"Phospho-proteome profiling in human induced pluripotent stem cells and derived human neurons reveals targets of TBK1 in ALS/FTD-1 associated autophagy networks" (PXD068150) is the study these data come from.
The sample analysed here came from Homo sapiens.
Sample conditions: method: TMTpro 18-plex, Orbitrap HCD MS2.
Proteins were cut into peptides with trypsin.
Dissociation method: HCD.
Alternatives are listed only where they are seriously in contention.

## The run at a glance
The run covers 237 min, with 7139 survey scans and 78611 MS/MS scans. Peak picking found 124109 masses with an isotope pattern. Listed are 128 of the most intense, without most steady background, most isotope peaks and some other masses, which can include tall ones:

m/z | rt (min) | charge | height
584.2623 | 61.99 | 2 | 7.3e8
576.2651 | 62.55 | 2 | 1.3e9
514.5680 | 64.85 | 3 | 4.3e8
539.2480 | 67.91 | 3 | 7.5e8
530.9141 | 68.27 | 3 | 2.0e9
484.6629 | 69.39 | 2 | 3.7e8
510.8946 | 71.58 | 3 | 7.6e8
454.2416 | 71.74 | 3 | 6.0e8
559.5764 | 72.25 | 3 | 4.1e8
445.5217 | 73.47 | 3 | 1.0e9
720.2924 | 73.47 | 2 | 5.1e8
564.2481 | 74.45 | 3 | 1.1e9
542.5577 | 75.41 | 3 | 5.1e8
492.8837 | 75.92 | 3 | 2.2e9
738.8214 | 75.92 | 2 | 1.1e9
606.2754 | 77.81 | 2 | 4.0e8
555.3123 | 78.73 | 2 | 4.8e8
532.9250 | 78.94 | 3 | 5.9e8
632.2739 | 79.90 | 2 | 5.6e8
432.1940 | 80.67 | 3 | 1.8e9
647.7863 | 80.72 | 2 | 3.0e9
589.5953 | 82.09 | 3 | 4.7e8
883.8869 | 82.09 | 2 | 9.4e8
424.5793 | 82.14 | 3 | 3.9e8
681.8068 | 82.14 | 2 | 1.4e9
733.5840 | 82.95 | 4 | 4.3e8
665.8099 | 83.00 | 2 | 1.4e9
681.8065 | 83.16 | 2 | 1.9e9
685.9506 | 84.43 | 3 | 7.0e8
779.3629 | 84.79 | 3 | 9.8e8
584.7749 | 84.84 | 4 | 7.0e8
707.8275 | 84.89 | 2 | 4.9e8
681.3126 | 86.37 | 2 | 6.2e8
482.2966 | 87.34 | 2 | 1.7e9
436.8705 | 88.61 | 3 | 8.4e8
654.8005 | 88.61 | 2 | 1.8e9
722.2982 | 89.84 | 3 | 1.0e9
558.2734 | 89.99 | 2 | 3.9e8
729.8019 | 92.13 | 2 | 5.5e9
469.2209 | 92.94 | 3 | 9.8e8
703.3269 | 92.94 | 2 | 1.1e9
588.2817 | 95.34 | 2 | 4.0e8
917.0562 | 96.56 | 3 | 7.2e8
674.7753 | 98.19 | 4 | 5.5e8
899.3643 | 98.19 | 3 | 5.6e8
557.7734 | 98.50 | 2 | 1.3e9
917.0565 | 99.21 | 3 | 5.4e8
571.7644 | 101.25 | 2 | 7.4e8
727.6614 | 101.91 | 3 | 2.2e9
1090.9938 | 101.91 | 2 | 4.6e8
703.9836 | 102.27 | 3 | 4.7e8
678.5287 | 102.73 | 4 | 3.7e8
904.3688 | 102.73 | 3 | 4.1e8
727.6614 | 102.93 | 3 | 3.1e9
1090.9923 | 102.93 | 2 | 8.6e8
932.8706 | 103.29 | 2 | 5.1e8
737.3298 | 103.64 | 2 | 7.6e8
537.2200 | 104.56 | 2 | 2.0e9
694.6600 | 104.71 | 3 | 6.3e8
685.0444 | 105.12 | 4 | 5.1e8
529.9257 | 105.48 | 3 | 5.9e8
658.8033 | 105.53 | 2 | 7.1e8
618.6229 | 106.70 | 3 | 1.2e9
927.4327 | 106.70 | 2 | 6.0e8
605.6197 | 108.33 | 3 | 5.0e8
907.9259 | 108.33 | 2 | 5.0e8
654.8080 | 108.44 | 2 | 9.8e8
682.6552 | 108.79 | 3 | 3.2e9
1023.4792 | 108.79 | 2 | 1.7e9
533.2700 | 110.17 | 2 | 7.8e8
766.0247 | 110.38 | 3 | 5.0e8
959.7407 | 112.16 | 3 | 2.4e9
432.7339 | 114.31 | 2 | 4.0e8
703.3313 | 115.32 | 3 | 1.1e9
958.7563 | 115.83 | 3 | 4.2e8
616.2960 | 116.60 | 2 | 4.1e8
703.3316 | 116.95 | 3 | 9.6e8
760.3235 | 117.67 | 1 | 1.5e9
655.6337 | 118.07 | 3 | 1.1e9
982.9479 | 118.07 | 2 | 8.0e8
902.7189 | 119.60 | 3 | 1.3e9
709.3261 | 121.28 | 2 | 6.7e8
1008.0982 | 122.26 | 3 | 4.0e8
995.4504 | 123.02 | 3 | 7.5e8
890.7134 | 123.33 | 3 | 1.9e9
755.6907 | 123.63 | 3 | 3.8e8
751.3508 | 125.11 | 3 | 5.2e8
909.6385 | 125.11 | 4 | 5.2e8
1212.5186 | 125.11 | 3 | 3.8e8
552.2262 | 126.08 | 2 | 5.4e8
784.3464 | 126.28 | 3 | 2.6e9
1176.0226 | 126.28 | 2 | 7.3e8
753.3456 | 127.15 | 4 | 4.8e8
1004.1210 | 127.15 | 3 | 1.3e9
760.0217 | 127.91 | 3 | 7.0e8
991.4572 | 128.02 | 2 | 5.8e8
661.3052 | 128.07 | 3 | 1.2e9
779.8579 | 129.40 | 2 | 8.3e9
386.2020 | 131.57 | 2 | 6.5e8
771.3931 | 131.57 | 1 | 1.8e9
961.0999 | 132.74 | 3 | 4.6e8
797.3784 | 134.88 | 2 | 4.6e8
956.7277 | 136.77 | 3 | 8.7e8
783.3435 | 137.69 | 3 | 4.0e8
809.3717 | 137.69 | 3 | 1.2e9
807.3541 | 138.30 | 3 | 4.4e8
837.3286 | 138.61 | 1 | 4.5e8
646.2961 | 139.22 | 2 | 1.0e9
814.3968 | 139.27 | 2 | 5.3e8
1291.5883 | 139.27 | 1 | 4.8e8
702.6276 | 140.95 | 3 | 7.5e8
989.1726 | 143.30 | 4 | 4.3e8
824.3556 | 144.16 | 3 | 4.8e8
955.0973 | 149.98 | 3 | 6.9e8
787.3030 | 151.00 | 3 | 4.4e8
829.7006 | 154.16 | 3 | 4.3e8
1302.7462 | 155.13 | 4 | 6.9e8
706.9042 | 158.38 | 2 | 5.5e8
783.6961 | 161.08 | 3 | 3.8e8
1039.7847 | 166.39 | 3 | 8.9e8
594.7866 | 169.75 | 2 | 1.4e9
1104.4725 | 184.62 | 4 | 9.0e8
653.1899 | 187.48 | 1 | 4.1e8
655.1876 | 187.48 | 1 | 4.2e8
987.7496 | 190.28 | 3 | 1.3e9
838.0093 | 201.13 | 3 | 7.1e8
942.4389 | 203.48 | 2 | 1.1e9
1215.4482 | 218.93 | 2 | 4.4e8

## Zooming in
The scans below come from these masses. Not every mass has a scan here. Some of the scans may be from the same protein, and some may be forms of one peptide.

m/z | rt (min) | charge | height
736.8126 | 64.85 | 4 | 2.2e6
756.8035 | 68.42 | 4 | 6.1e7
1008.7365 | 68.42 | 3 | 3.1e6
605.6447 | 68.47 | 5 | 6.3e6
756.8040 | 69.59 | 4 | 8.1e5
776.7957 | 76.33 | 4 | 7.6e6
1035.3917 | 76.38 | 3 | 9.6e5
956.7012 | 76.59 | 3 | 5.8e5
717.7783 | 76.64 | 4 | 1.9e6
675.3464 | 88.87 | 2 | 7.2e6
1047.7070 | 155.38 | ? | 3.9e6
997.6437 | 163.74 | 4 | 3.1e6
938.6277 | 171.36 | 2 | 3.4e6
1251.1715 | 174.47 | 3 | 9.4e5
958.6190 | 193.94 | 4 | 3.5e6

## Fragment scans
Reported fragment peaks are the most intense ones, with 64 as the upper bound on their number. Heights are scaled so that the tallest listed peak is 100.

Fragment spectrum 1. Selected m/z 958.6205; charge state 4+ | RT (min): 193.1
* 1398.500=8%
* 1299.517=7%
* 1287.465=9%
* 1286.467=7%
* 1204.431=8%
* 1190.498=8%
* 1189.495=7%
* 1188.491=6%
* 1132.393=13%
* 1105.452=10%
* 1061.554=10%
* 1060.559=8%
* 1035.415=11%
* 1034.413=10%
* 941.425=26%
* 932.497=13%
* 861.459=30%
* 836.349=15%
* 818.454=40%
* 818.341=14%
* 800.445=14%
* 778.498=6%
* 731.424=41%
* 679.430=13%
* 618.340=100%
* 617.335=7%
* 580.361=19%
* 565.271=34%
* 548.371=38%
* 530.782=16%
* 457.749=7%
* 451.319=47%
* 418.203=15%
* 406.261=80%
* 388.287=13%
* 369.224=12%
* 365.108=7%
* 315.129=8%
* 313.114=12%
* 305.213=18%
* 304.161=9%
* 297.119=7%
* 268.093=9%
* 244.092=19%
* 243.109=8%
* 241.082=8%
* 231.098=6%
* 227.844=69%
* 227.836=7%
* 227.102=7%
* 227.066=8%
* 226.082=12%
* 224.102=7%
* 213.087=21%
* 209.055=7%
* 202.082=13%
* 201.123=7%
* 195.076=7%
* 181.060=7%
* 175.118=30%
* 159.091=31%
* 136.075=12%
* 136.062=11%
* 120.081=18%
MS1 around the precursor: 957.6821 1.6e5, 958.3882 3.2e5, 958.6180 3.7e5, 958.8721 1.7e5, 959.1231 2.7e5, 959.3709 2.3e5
Peptide call: (+304.21)-TPDLSNQNSSDQANEEWET(+79.97)AS(+79.97)ESS(+79.97)DFNER
Match probability: 40%
Not ruled out: (+304.21)-TPDLSNQNSSDQANEEWET(+79.97)AS(+79.97)ES(+79.97)SDFNER, probability 35%; none of these, probability 25%
The doubt is over which residue is modified.
From: Protein PRRC2C (PRRC2C, Q9Y520), if the peptide is right
Labelled peaks under the best match:
120.081: imm F
159.091: imm W
175.118: y(1)
201.123: internal LS
202.082: internal SN
213.087: internal PD
243.109: internal NQ
244.092: internal DQ
304.161: y(2)
305.213: intact tag
315.129: internal DQA
406.261: b(1)
418.203: y(3)
565.271: y(4)
618.340: b(3)
731.424: b(4)
800.445: b(5)-H2O
818.454: b(5)
836.349: y(7)-H3PO4
932.497: b(6)
1060.559: b(7)
1061.554: b(7) isotope
1132.393: y(9)-H3PO4

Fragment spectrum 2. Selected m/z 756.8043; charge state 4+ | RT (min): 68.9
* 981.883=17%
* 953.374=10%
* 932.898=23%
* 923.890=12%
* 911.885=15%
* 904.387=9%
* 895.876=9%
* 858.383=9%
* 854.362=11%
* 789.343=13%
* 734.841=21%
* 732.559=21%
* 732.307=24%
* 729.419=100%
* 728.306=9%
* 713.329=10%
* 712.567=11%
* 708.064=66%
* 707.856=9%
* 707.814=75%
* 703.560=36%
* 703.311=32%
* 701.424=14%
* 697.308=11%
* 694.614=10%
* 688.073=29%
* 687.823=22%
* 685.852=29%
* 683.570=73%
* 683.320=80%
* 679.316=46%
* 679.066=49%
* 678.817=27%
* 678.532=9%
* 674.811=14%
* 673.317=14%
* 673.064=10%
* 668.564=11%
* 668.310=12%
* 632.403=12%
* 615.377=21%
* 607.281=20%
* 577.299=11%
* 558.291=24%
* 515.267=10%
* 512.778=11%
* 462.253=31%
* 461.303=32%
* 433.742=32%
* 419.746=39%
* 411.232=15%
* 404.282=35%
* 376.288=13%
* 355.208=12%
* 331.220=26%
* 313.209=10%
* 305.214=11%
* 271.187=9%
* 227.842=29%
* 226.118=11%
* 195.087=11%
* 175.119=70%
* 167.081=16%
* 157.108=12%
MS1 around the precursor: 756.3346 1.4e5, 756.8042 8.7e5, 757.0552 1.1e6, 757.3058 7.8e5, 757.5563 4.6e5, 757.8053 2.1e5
Peptide call: (+304.21)-VGPGNHGTEGSGGERHS(+79.97)DT(+79.97)DS(+79.97)DRR
Match probability: 30%
Not ruled out: (+304.21)-VGPGNHGTEGS(+79.97)GGERHSDT(+79.97)DS(+79.97)DRR, probability 25%; (+304.21)-VGPGNHGTEGS(+79.97)GGERHS(+79.97)DTDS(+79.97)DRR, probability 25%; none of these, probability 20%
The doubt is over which residue is modified.
From: Translocation protein SEC62 (SEC62, Q99442), if the peptide is right
Labelled peaks under the best match:
157.108: y(1)-H2O
175.119: y(1)
305.214: intact tag
313.209: y(2)-H2O
331.220: y(2)
376.288: a(1)
404.282: b(1)
433.742: b(6)^2
461.303: b(2)
462.253: b(7)^2
512.778: b(8)^2
515.267: y(4)-H3PO4
577.299: b(9)^2
615.377: b(4)
701.424: a(5)
729.419: b(5)
732.307: precursor-H3PO4^4
732.559: precursor-H3PO4^4 isotope

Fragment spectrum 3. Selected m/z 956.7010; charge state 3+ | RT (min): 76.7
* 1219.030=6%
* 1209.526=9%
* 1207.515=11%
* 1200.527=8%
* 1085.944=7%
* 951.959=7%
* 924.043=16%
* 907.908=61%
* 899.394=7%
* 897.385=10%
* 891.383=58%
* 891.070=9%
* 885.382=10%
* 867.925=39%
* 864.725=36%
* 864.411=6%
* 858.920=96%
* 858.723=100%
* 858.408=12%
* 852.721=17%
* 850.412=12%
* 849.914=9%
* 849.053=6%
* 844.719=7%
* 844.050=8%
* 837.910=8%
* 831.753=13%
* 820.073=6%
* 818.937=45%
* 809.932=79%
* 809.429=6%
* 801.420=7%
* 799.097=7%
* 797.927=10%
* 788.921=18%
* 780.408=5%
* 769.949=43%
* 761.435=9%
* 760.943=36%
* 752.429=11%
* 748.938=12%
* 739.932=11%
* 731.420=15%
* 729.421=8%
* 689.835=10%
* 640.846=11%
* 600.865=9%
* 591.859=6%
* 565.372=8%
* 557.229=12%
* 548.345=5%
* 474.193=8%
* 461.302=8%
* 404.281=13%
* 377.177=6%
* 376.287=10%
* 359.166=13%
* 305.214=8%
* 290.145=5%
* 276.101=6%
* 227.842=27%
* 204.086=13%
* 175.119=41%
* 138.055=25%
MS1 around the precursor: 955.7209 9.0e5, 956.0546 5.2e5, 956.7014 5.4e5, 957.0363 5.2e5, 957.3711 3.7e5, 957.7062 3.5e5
Peptide call: (+304.21)-VGPGNHGT(+79.97)EGSGGERHSDT(+79.97)DS(+79.97)DR
Match probability: 25%
Not ruled out: (+304.21)-VGPGNHGTEGSGGERHS(+79.97)DT(+79.97)DS(+79.97)DR, probability 20%; (+304.21)-VGPGNHGTEGS(+79.97)GGERHSDT(+79.97)DS(+79.97)DR, probability 15%; (+304.21)-VGPGNHGT(+79.97)EGSGGERHS(+79.97)DTDS(+79.97)DR, probability 5%; none of these, probability 35%
The doubt is over which residue is modified.
From: Translocation protein SEC62 (SEC62, Q99442), if the peptide is right
Labelled peaks under the best match:
175.119: y(1)
290.145: y(2)
305.214: intact tag
359.166: y(3)-H3PO4
376.287: a(1)
404.281: b(1)
461.302: b(2)
474.193: y(4)-H3PO4
729.421: b(5)
924.043: precursor-H3PO4^3
951.959: b(17)-H3PO4^2

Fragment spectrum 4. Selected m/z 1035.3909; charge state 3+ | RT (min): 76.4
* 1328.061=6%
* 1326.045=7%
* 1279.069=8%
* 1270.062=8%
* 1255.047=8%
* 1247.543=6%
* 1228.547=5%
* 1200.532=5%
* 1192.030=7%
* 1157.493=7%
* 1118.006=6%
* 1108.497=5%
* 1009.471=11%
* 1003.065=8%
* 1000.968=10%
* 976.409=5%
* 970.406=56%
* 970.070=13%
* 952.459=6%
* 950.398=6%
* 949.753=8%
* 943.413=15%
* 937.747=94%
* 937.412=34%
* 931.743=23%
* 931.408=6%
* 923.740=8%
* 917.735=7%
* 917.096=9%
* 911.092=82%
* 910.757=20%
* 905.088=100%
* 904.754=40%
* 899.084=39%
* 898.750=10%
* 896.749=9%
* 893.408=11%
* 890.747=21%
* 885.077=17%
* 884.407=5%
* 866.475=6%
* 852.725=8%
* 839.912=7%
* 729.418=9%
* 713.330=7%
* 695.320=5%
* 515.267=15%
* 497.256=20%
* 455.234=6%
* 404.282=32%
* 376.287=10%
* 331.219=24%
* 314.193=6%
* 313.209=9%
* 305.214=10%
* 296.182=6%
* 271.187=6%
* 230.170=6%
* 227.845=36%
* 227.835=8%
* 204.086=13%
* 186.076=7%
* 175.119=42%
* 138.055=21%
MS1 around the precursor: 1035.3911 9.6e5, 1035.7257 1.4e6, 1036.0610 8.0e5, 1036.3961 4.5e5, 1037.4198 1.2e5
Peptide call: (+304.21)-VGPGNHGT(+79.97)EGSGGERHS(+79.97)DT(+79.97)DS(+79.97)DRR
Match probability: 35%
Not ruled out: (+304.21)-VGPGNHGTEGS(+79.97)GGERHS(+79.97)DT(+79.97)DS(+79.97)DRR, probability 30%; (+304.21)-VGPGNHGT(+79.97)EGS(+79.97)GGERHS(+79.97)DTDS(+79.97)DRR, probability 10%; (+304.21)-VGPGNHGT(+79.97)EGS(+79.97)GGERHSDT(+79.97)DS(+79.97)DRR, probability 10%; none of these, probability 15%
The doubt is over which residue is modified.
From: Translocation protein SEC62 (SEC62, Q99442)
Labelled peaks under the best match:
175.119: y(1)
305.214: intact tag
313.209: y(2)-H2O
314.193: y(2)-NH3
331.219: y(2)
376.287: a(1)
404.282: b(1)
515.267: y(4)-H3PO4
729.418: b(5)
839.912: b(15)-H3PO4^2
866.475: b(6)

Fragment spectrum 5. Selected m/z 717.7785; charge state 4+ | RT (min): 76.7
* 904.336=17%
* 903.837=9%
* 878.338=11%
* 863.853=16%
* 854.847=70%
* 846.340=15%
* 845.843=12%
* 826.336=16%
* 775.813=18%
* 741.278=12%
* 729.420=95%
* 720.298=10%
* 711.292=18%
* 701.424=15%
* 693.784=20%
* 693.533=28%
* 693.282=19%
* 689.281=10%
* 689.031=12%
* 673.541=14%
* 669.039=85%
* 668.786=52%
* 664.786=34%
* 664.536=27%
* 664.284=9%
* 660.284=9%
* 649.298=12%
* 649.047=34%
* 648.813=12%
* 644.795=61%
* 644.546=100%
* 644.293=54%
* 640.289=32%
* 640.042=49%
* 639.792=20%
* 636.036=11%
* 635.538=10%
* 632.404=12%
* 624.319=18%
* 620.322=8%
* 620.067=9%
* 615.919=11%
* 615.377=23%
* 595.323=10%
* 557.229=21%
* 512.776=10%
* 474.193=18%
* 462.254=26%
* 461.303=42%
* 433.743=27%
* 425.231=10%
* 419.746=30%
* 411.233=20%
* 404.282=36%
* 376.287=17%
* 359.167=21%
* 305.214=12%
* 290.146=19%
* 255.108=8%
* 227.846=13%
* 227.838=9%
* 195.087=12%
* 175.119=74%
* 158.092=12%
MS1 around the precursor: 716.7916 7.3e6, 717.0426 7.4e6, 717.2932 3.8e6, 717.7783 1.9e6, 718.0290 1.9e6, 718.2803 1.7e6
Peptide call: (+304.21)-VGPGNHGTEGSGGERHS(+79.97)DT(+79.97)DS(+79.97)DR
Match probability: 40%
Not ruled out: (+304.21)-VGPGNHGTEGS(+79.97)GGERHSDT(+79.97)DS(+79.97)DR, probability 20%; (+304.21)-VGPGNHGTEGS(+79.97)GGERHS(+79.97)DTDS(+79.97)DR, probability 20%; none of these, probability 20%
The doubt is over which residue is modified.
From: Translocation protein SEC62 (SEC62, Q99442)
Labelled peaks under the best match:
158.092: y(1)-NH3
175.119: y(1)
290.146: y(2)
305.214: intact tag
359.167: y(3)-H3PO4
376.287: a(1)
404.282: b(1)
425.231: b(6)-NH3^2
433.743: b(6)^2
461.303: b(2)
462.254: b(7)^2
474.193: y(4)-H3PO4
512.776: b(8)^2
615.377: b(4)
693.282: precursor-H3PO4^4
693.533: precursor-H3PO4^4 isotope
693.784: precursor-H3PO4^4 2nd isotope
701.424: a(5)
729.420: b(5)

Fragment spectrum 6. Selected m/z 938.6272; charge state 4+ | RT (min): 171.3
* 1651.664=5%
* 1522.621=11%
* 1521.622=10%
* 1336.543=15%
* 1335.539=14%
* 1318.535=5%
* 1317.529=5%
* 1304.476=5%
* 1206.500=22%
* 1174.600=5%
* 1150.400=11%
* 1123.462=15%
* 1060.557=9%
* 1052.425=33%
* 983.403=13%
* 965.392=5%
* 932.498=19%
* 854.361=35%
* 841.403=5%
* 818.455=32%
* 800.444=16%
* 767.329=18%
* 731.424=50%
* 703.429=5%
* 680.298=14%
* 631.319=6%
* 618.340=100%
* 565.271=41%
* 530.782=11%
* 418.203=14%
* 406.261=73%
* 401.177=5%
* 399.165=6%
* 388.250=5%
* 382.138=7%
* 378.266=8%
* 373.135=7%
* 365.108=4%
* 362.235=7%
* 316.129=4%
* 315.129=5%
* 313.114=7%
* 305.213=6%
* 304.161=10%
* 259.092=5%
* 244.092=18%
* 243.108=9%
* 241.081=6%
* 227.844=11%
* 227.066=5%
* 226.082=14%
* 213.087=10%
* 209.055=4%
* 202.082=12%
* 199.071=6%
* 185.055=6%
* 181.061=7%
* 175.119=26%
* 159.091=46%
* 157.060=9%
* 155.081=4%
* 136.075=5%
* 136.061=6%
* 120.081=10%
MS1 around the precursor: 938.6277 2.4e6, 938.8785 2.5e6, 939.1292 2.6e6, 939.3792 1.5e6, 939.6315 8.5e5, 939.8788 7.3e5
Peptide call: (+304.21)-TPDLSNQNSSDQANEEWET(+79.97)AS(+79.97)ESSDFNER
Match probability: 85%
Not ruled out: (+304.21)-TPDLSNQNSS(+79.97)DQANEEWETAS(+79.97)ESSDFNER, probability 10%
The doubt is over which residue is modified.
From: Protein PRRC2C (PRRC2C, Q9Y520)
Labelled peaks under the best match:
120.081: imm F
159.091: imm W
175.119: y(1)
202.082: internal SN
213.087: internal PD
241.081: internal EE-H2O
243.108: internal NQ
244.092: internal DQ
259.092: internal EE
304.161: y(2)
305.213: intact tag
315.129: internal DQA
316.129: internal EW
373.135: internal NEE
378.266: a(1)
401.177: y(3)-NH3
406.261: b(1)
418.203: y(3)
565.271: y(4)
618.340: b(3)
680.298: y(5)
703.429: a(4)
731.424: b(4)
767.329: y(6)
800.444: b(5)-H2O
818.455: b(5)
854.361: y(7)
932.498: b(6)
965.392: y(8)-H2O
983.403: y(8)
1052.425: y(9)-H3PO4
1060.557: b(7)
1123.462: y(10)-H3PO4
1150.400: y(9)
1174.600: b(8)
1304.476: y(11)-H3PO4

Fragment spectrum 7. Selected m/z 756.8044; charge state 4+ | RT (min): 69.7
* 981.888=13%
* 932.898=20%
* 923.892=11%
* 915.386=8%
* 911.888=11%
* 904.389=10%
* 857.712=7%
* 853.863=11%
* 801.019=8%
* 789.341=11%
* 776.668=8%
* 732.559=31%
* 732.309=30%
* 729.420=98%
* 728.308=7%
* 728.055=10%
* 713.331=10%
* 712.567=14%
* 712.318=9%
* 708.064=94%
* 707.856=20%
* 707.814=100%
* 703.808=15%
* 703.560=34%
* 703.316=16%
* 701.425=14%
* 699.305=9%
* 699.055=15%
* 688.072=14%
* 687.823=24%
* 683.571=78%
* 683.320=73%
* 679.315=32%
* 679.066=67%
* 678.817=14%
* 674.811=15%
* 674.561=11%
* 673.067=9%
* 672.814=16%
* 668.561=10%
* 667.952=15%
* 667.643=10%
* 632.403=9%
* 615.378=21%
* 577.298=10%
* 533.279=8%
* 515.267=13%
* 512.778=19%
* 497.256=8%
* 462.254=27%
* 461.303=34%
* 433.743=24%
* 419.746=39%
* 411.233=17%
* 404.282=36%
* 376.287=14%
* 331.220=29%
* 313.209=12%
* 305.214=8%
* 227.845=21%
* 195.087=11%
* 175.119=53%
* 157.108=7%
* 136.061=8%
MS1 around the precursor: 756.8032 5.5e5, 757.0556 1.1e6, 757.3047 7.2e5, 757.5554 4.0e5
Peptide call: (+304.21)-VGPGNHGTEGSGGERHS(+79.97)DT(+79.97)DS(+79.97)DRR
Match probability: 30%
Not ruled out: (+304.21)-VGPGNHGTEGS(+79.97)GGERHS(+79.97)DTDS(+79.97)DRR, probability 25%; (+304.21)-VGPGNHGTEGS(+79.97)GGERHSDT(+79.97)DS(+79.97)DRR, probability 20%; (+304.21)-VGPGNHGTEGS(+79.97)GGERHS(+79.97)DT(+79.97)DSDRR, probability 15%
The doubt is over which residue is modified.
From: Translocation protein SEC62 (SEC62, Q99442)
Labelled peaks under the best match:
157.108: y(1)-H2O
175.119: y(1)
305.214: intact tag
313.209: y(2)-H2O
331.220: y(2)
376.287: a(1)
404.282: b(1)
433.743: b(6)^2
461.303: b(2)
462.254: b(7)^2
512.778: b(8)^2
515.267: y(4)-H3PO4
577.298: b(9)^2
615.378: b(4)
701.425: a(5)
729.420: b(5)
732.309: precursor-H3PO4^4
732.559: precursor-H3PO4^4 isotope

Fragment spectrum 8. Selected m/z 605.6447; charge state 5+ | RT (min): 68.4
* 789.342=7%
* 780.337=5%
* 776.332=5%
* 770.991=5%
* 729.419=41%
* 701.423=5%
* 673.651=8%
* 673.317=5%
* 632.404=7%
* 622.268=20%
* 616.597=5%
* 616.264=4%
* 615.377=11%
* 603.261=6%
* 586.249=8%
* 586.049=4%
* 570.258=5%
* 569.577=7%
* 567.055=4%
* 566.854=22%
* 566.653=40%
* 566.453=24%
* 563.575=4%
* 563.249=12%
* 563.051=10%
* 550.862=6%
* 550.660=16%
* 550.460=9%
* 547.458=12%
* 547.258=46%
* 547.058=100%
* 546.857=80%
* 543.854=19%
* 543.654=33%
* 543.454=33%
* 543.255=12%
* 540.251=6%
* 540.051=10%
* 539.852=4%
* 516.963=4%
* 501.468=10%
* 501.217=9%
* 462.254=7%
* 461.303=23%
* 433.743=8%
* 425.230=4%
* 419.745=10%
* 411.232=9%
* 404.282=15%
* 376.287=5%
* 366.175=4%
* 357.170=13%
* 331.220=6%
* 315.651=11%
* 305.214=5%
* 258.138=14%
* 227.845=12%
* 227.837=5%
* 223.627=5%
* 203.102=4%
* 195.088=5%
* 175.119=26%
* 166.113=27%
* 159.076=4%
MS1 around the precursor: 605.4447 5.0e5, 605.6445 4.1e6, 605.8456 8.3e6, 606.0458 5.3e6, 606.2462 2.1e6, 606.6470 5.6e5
Peptide call: (+304.21)-VGPGNHGT(+79.97)EGSGGERHS(+79.97)DTDS(+79.97)DRR
Match probability: 30%
Not ruled out: (+304.21)-VGPGNHGTEGS(+79.97)GGERHS(+79.97)DTDS(+79.97)DRR, probability 30%; (+304.21)-VGPGNHGT(+79.97)EGS(+79.97)GGERHSDTDS(+79.97)DRR, probability 15%; (+304.21)-VGPGNHGTEGSGGERHS(+79.97)DT(+79.97)DS(+79.97)DRR, probability 10%; none of these, probability 15%
The doubt is over which residue is modified.
From: Translocation protein SEC62 (SEC62, Q99442)
Labelled peaks under the best match:
166.113: y(2)^2
175.119: y(1)
223.627: y(3)^2
258.138: y(4)-H3PO4^2
305.214: intact tag
315.651: y(5)-H3PO4^2
331.220: y(2)
366.175: y(6)-H3PO4^2
376.287: a(1)
404.282: b(1)
425.230: b(6)-NH3^2
433.743: b(6)^2
461.303: b(2)
462.254: b(7)^2
586.049: precursor-H3PO4^5
586.249: precursor-H3PO4^5 isotope
615.377: b(4)
701.423: a(5)
729.419: b(5)

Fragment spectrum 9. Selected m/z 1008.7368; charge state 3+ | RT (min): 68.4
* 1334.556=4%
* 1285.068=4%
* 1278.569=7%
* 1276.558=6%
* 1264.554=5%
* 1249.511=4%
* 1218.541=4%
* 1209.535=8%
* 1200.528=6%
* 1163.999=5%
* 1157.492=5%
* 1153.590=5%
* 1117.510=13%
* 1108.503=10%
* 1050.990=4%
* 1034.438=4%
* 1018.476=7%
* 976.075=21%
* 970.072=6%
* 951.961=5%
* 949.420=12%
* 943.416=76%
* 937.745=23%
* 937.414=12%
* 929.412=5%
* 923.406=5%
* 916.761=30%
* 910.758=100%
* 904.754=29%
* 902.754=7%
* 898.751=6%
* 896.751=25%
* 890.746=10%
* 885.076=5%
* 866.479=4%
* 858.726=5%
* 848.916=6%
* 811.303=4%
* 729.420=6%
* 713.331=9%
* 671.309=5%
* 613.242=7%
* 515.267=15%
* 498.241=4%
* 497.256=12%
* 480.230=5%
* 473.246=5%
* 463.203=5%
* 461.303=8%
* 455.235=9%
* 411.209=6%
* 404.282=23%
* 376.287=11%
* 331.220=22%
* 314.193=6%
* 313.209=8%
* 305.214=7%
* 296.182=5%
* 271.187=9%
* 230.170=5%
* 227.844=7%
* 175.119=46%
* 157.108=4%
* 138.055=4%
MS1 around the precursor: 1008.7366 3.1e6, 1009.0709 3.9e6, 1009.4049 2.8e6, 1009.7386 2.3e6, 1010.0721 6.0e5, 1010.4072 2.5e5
Peptide call: (+304.21)-VGPGNHGTEGSGGERHS(+79.97)DT(+79.97)DS(+79.97)DRR
Match probability: 60%
Not ruled out: (+304.21)-VGPGNHGTEGS(+79.97)GGERHSDT(+79.97)DS(+79.97)DRR, probability 15%; (+304.21)-VGPGNHGTEGS(+79.97)GGERHS(+79.97)DTDS(+79.97)DRR, probability 5%; none of these, probability 20%
The doubt is over which residue is modified.
From: Translocation protein SEC62 (SEC62, Q99442)
Labelled peaks under the best match:
157.108: y(1)-H2O
175.119: y(1)
305.214: intact tag
313.209: y(2)-H2O
314.193: y(2)-NH3
331.220: y(2)
376.287: a(1)
404.282: b(1)
461.303: b(2)
463.203: internal PGNHG
480.230: internal GERH
515.267: y(4)-H3PO4
613.242: y(4)
729.420: b(5)
811.303: y(6)-H3PO4
848.916: b(15)^2
866.479: b(6)
951.961: b(17)-H3PO4^2
976.075: precursor-H3PO4^3
1153.590: b(9)
1157.492: b(20)-H3PO4^2

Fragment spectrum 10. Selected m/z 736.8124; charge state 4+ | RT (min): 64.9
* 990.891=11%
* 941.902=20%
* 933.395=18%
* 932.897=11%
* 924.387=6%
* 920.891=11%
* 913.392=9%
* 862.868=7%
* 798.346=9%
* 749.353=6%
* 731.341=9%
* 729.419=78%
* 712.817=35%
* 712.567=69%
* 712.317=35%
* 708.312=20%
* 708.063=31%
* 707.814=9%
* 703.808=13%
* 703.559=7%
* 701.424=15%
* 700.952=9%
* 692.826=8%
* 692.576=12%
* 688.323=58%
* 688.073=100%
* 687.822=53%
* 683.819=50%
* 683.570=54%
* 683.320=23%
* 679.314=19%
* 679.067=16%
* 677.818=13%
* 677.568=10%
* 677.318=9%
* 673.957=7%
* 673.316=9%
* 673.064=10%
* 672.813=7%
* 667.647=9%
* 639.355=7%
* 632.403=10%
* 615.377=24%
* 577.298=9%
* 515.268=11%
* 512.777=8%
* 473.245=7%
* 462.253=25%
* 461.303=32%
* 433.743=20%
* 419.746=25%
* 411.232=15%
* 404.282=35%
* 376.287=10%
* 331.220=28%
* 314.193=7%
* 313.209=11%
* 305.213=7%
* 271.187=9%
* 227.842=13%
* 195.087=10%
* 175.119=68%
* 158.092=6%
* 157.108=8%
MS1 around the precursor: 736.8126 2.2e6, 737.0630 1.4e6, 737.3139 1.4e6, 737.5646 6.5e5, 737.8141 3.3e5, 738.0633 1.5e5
Peptide call: (+304.21)-VGPGNHGTEGS(+79.97)GGERHSDTDS(+79.97)DRR
Match probability: 45%
Not ruled out: (+304.21)-VGPGNHGTEGSGGERHS(+79.97)DTDS(+79.97)DRR, probability 20%; (+304.21)-VGPGNHGTEGS(+79.97)GGERHS(+79.97)DTDSDRR, probability 20%; (+304.21)-VGPGNHGTEGS(+79.97)GGERHSDT(+79.97)DSDRR, probability 5%
The doubt is over which residue is modified.
From: Translocation protein SEC62 (SEC62, Q99442)
Labelled peaks under the best match:
157.108: y(1)-H2O
158.092: y(1)-NH3
175.119: y(1)
305.213: intact tag
313.209: y(2)-H2O
314.193: y(2)-NH3
331.220: y(2)
376.287: a(1)
404.282: b(1)
433.743: b(6)^2
461.303: b(2)
462.253: b(7)^2
512.777: b(8)^2
515.268: y(4)-H3PO4
577.298: b(9)^2
615.377: b(4)
701.424: a(5)
712.317: precursor-H3PO4^4
712.567: precursor-H3PO4^4 isotope
712.817: precursor-H3PO4^4 2nd isotope
729.419: b(5)
731.341: y(6)-H3PO4
933.395: y(8)-H3PO4
990.891: y(18)-H3PO4^2

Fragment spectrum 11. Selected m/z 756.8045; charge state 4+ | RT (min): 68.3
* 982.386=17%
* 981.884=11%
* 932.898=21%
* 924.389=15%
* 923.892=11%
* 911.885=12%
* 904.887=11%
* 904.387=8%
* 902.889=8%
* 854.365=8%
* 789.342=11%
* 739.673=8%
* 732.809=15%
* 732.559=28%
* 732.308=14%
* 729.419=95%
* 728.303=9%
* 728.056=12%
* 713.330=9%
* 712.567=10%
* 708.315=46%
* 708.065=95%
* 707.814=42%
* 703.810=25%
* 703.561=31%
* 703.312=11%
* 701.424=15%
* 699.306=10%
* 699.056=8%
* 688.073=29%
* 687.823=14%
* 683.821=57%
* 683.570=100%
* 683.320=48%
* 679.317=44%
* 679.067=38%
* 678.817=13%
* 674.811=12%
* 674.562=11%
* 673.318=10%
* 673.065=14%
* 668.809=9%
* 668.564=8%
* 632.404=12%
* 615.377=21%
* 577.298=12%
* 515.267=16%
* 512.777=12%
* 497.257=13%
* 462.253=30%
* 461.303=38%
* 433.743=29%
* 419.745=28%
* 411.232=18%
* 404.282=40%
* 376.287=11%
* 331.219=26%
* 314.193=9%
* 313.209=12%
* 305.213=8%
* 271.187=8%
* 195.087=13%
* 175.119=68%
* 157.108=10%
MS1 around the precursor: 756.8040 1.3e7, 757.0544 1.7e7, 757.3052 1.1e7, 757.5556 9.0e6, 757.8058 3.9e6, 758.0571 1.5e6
Peptide call: (+304.21)-VGPGNHGTEGSGGERHS(+79.97)DT(+79.97)DS(+79.97)DRR
Match probability: 30%
Not ruled out: (+304.21)-VGPGNHGTEGS(+79.97)GGERHS(+79.97)DTDS(+79.97)DRR, probability 25%; (+304.21)-VGPGNHGTEGS(+79.97)GGERHSDT(+79.97)DS(+79.97)DRR, probability 25%; none of these, probability 20%
The doubt is over which residue is modified.
From: Translocation protein SEC62 (SEC62, Q99442), if the peptide is right
Labelled peaks under the best match:
157.108: y(1)-H2O
175.119: y(1)
305.213: intact tag
313.209: y(2)-H2O
314.193: y(2)-NH3
331.219: y(2)
376.287: a(1)
404.282: b(1)
433.743: b(6)^2
461.303: b(2)
462.253: b(7)^2
512.777: b(8)^2
515.267: y(4)-H3PO4
577.298: b(9)^2
615.377: b(4)
701.424: a(5)
729.419: b(5)
732.308: precursor-H3PO4^4
732.559: precursor-H3PO4^4 isotope
732.809: precursor-H3PO4^4 2nd isotope

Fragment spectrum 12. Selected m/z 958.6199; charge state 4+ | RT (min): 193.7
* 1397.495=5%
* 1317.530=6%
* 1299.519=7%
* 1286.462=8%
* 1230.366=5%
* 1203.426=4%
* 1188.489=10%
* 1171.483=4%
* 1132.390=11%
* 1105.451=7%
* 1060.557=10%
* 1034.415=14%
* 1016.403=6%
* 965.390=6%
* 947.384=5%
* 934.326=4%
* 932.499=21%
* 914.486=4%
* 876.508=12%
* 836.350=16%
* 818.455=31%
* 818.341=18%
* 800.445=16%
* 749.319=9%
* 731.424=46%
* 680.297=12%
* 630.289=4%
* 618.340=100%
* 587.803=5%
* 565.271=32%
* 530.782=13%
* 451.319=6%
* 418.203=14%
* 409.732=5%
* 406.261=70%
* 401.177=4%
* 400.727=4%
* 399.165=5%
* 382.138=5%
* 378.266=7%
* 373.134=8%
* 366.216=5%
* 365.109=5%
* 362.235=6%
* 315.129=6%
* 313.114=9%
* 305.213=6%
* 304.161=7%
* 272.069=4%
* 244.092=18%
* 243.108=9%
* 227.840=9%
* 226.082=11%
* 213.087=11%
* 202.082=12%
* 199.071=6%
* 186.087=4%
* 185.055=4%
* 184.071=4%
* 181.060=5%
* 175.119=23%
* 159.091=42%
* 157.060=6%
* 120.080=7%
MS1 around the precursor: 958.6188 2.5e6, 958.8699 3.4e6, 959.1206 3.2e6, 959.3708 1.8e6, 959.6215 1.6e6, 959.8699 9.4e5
Against scan 6, this peptide measures about 79.97 Da heavier. Recurring here: that scan's b(5), b(6), b(7), y(1), y(2), y(3), y(4) and y(5). Shifted by that mass: that scan's y(7) to 934.326, y(9) to 1230.366.
Peptide call: (+304.21)-TPDLSNQNSSDQANEEWET(+79.97)AS(+79.97)ESS(+79.97)DFNER
Match probability: 75%
Not ruled out: (+304.21)-TPDLSNQNSSDQANEEWET(+79.97)AS(+79.97)ES(+79.97)SDFNER, probability 10%; none of these, probability 15%
The doubt is over which residue is modified.
From: Protein PRRC2C (PRRC2C, Q9Y520)
Labelled peaks under the best match:
120.080: imm F
159.091: imm W
175.119: y(1)
184.071: internal SN-H2O
186.087: internal AN
202.082: internal SN
213.087: internal PD
243.108: internal NQ
244.092: internal DQ
304.161: y(2)
305.213: intact tag
315.129: internal DQA
373.134: internal NEE
378.266: a(1)
401.177: y(3)-NH3
406.261: b(1)
418.203: y(3)
565.271: y(4)
618.340: b(3)
680.297: y(5)
731.424: b(4)
749.319: y(6)-H3PO4
800.445: b(5)-H2O
818.455: b(5)
836.350: y(7)-H3PO4
914.486: b(6)-H2O
932.499: b(6)
934.326: y(7)
965.390: y(8)-H3PO4
1060.557: b(7)
1132.390: y(9)-H3PO4
1203.426: y(10)-H3PO4
1230.366: y(9)

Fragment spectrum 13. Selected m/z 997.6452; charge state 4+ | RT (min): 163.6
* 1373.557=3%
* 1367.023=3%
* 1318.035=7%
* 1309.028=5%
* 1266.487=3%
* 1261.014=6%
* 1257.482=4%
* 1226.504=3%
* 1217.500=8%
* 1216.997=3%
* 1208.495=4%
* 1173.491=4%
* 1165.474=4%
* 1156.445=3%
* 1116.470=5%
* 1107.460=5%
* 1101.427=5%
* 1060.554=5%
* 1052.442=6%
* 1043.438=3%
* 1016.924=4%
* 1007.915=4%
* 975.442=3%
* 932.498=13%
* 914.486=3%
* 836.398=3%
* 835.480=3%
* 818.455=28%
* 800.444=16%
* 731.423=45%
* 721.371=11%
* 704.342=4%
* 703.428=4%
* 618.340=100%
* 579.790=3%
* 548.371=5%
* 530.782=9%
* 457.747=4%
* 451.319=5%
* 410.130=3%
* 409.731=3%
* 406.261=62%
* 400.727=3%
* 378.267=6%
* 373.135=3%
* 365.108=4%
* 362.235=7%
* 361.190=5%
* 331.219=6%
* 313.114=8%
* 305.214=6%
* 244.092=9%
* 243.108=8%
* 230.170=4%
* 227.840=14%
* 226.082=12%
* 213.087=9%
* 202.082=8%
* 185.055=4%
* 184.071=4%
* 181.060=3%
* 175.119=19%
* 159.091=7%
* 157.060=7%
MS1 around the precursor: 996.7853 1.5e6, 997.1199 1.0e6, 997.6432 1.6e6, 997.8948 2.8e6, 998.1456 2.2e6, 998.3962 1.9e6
Peptide call: (+304.21)-TPDLSNQNS(+79.97)S(+79.97)DQANEEWETAS(+79.97)ESSDFNERR
Match probability: 5%
Not ruled out: (+304.21)-TPDLSNQNS(+79.97)SDQANEEWETAS(+79.97)ES(+79.97)SDFNERR, probability 5%; (+304.21)-TPDLSNQNS(+79.97)S(+79.97)DQANEEWETASES(+79.97)SDFNERR, probability 5%; (+304.21)-TPDLSNQNS(+79.97)SDQANEEWETAS(+79.97)ESS(+79.97)DFNERR, probability 5%; none of these, probability 80%
The doubt is over which residue is modified.
From: Protein PRRC2C (PRRC2C, Q9Y520), if the peptide is right
Labelled peaks under the best match:
159.091: imm W
175.119: y(1)
184.071: internal SN-H2O
202.082: internal SN
213.087: internal PD
243.108: internal NQ
244.092: internal DQ
305.214: intact tag
331.219: y(2)
361.190: y(5)^2
373.135: internal NEE
378.267: a(1)
406.261: b(1)
618.340: b(3)
703.428: a(4)
704.342: y(5)-NH3
721.371: y(5)
731.423: b(4)
800.444: b(5)-H2O
818.455: b(5)
836.398: y(6)
914.486: b(6)-H2O
932.498: b(6)
1060.554: b(7)

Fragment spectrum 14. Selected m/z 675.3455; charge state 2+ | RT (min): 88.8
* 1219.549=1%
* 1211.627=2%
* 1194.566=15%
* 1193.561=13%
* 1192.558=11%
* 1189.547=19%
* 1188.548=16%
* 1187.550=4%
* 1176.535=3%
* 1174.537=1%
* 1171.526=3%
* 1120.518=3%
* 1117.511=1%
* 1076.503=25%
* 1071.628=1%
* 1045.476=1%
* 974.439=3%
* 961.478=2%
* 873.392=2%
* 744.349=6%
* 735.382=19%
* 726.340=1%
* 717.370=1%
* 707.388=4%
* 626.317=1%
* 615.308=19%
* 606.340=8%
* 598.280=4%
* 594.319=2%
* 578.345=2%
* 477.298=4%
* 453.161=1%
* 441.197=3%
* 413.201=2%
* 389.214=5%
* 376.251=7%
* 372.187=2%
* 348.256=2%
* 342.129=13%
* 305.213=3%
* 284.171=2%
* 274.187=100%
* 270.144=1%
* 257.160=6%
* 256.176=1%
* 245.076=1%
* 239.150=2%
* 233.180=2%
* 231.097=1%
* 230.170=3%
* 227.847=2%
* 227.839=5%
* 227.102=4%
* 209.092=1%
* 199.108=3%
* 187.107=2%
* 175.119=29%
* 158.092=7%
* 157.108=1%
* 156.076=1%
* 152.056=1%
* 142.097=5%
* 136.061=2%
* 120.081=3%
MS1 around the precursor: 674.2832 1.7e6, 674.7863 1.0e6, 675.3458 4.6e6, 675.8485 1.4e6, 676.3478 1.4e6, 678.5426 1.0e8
Peptide call: (+304.21)-ATEEPEDVR
Match probability: 99%
From: Protein PRRC2C (PRRC2C, Q9Y520)
Labelled peaks:
157.108: y(1)-H2O
158.092: y(1)-NH3
175.119: y(1)
199.108: internal EP-CO
209.092: internal EP-H2O
227.102: internal EP
231.097: internal TE
245.076: internal ED
256.176: y(2)-H2O
257.160: y(2)-NH3
274.187: y(2)
305.213: intact tag
342.129: internal PED
348.256: a(1)
372.187: y(3)-NH3
376.251: b(1)
389.214: y(3)
441.197: internal PEDV
477.298: b(2)
578.345: a(3)
598.280: y(5)-NH3
606.340: b(3)
615.308: y(5)
707.388: a(4)
717.370: b(4)-H2O
726.340: y(6)-H2O
735.382: b(4)
744.349: y(6)
873.392: y(7)
961.478: b(6)
974.439: y(8)
1076.503: b(7)

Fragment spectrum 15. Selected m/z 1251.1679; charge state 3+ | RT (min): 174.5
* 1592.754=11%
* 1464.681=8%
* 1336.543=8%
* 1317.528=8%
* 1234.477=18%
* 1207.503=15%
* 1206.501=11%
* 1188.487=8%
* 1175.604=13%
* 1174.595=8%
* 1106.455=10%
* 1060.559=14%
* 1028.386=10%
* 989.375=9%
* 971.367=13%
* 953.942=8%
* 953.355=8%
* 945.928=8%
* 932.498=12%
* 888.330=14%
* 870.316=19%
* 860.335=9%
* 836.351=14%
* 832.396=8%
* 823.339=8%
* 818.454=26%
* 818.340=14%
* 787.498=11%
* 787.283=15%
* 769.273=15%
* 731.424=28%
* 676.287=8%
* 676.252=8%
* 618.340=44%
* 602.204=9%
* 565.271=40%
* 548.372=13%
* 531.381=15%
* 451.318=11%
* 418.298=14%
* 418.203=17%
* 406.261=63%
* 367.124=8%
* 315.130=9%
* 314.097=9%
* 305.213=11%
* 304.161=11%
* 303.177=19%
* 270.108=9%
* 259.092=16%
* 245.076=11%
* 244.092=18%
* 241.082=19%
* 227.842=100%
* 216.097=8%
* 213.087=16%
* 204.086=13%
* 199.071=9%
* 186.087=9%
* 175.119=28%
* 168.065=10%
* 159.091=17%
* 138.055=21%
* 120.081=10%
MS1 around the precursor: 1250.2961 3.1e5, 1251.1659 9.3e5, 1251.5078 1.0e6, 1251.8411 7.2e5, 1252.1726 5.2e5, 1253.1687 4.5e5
Peptide call: (+304.21)-TPDLSNQNSSDQANEEWETAS(+79.97)ES(+79.97)SDFNER
Match probability: 25%
Not ruled out: (+304.21)-TPDLSNQNSSDQANEEWET(+79.97)ASES(+79.97)SDFNER, probability 25%; (+304.21)-TPDLSNQNSSDQANEEWETAS(+79.97)ESS(+79.97)DFNER, probability 15%; (+304.21)-TPDLSNQNSSDQANEEWET(+79.97)ASESS(+79.97)DFNER, probability 15%; none of these, probability 20%
The doubt is over which residue is modified.
From: Protein PRRC2C (PRRC2C, Q9Y520), if the peptide is right
Labelled peaks under the best match:
120.081: imm F
159.091: imm W
175.119: y(1)
304.161: y(2)
305.213: intact tag
315.130: internal DQA
406.261: b(1)
418.203: y(3)
565.271: y(4)
618.340: b(3)
731.424: b(4)
818.454: b(5)
836.351: y(7)-H3PO4
932.498: b(6)
1060.559: b(7)
1174.595: b(8)

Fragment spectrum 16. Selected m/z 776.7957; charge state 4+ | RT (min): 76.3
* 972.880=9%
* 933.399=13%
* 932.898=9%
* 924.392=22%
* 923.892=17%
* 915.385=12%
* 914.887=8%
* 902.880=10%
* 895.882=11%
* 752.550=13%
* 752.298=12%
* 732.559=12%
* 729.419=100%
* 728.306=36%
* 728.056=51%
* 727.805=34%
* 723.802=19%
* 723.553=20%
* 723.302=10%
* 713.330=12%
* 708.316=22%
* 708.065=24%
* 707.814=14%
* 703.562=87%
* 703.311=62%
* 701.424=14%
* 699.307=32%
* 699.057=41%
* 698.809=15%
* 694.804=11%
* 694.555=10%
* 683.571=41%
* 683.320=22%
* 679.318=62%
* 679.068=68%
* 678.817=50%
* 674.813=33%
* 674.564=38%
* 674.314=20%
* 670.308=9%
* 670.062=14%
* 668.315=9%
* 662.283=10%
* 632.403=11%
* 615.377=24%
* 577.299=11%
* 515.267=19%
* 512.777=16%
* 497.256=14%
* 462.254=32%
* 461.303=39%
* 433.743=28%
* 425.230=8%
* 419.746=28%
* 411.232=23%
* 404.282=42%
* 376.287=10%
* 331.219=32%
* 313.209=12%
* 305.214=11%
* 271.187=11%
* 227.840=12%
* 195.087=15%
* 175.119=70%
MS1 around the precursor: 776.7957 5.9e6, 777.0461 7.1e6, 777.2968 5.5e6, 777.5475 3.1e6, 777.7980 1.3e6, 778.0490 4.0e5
Peptide call: (+304.21)-VGPGNHGTEGS(+79.97)GGERHS(+79.97)DT(+79.97)DS(+79.97)DRR
Match probability: 60%
Not ruled out: none of these, probability 40%
From: Translocation protein SEC62 (SEC62, Q99442), if the peptide is right
Labelled peaks:
175.119: y(1)
305.214: intact tag
313.209: y(2)-H2O
331.219: y(2)
376.287: a(1)
404.282: b(1)
425.230: b(6)-NH3^2
433.743: b(6)^2
461.303: b(2)
462.254: b(7)^2
512.777: b(8)^2
515.267: y(4)-H3PO4
577.299: b(9)^2
615.377: b(4)
701.424: a(5)
729.419: b(5)
752.298: precursor-H3PO4^4
752.550: precursor-H3PO4^4 isotope

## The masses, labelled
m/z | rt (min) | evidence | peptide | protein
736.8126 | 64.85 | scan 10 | (+304.21)-VGPGNHGTEGS(+79.97)GGERHSDTDS(+79.97)DRR (site uncertain) | SEC62
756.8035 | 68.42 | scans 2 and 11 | (+304.21)-VGPGNHGTEGSGGERHS(+79.97)DT(+79.97)DS(+79.97)DRR (only a guess) | SEC62, if the peptide is right
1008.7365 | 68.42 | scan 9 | (+304.21)-VGPGNHGTEGSGGERHS(+79.97)DT(+79.97)DS(+79.97)DRR (site uncertain) | SEC62
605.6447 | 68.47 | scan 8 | (+304.21)-VGPGNHGT(+79.97)EGSGGERHS(+79.97)DTDS(+79.97)DRR (site uncertain) | SEC62
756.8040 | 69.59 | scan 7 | (+304.21)-VGPGNHGTEGSGGERHS(+79.97)DT(+79.97)DS(+79.97)DRR (site uncertain) | SEC62
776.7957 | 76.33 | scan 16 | (+304.21)-VGPGNHGTEGS(+79.97)GGERHS(+79.97)DT(+79.97)DS(+79.97)DRR (uncertain) | SEC62, if the peptide is right
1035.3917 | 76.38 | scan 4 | (+304.21)-VGPGNHGT(+79.97)EGSGGERHS(+79.97)DT(+79.97)DS(+79.97)DRR (site uncertain) | SEC62
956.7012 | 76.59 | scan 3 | (+304.21)-VGPGNHGT(+79.97)EGSGGERHSDT(+79.97)DS(+79.97)DR (only a guess) | SEC62, if the peptide is right
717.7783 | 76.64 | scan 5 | (+304.21)-VGPGNHGTEGSGGERHS(+79.97)DT(+79.97)DS(+79.97)DR (site uncertain) | SEC62
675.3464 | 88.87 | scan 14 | (+304.21)-ATEEPEDVR | PRRC2C
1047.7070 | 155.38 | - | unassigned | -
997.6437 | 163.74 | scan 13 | (+304.21)-TPDLSNQNS(+79.97)S(+79.97)DQANEEWETAS(+79.97)ESSDFNERR (only a guess) | PRRC2C, if the peptide is right
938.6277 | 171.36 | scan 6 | (+304.21)-TPDLSNQNSSDQANEEWET(+79.97)AS(+79.97)ESSDFNER (site uncertain) | PRRC2C
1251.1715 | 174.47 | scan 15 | (+304.21)-TPDLSNQNSSDQANEEWETAS(+79.97)ES(+79.97)SDFNER (only a guess) | PRRC2C, if the peptide is right
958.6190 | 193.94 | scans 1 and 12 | (+304.21)-TPDLSNQNSSDQANEEWET(+79.97)AS(+79.97)ESS(+79.97)DFNER (site uncertain) | PRRC2C

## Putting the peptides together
- Scans 4, 5, 7, 8, 9 and 10: 2 peptides of Translocation protein SEC62 (SEC62, Q99442). These scans cover residues 325-348 of its 399 residues. Scans 2, 3, 11 and 16 may belong here too.
- Scans 6, 12 and 14: 2 peptides of Protein PRRC2C (PRRC2C, Q9Y520). These scans cover residues 825-833 and 1480-1508 of its 2896 residues. Scans 1, 13 and 15 may belong here too.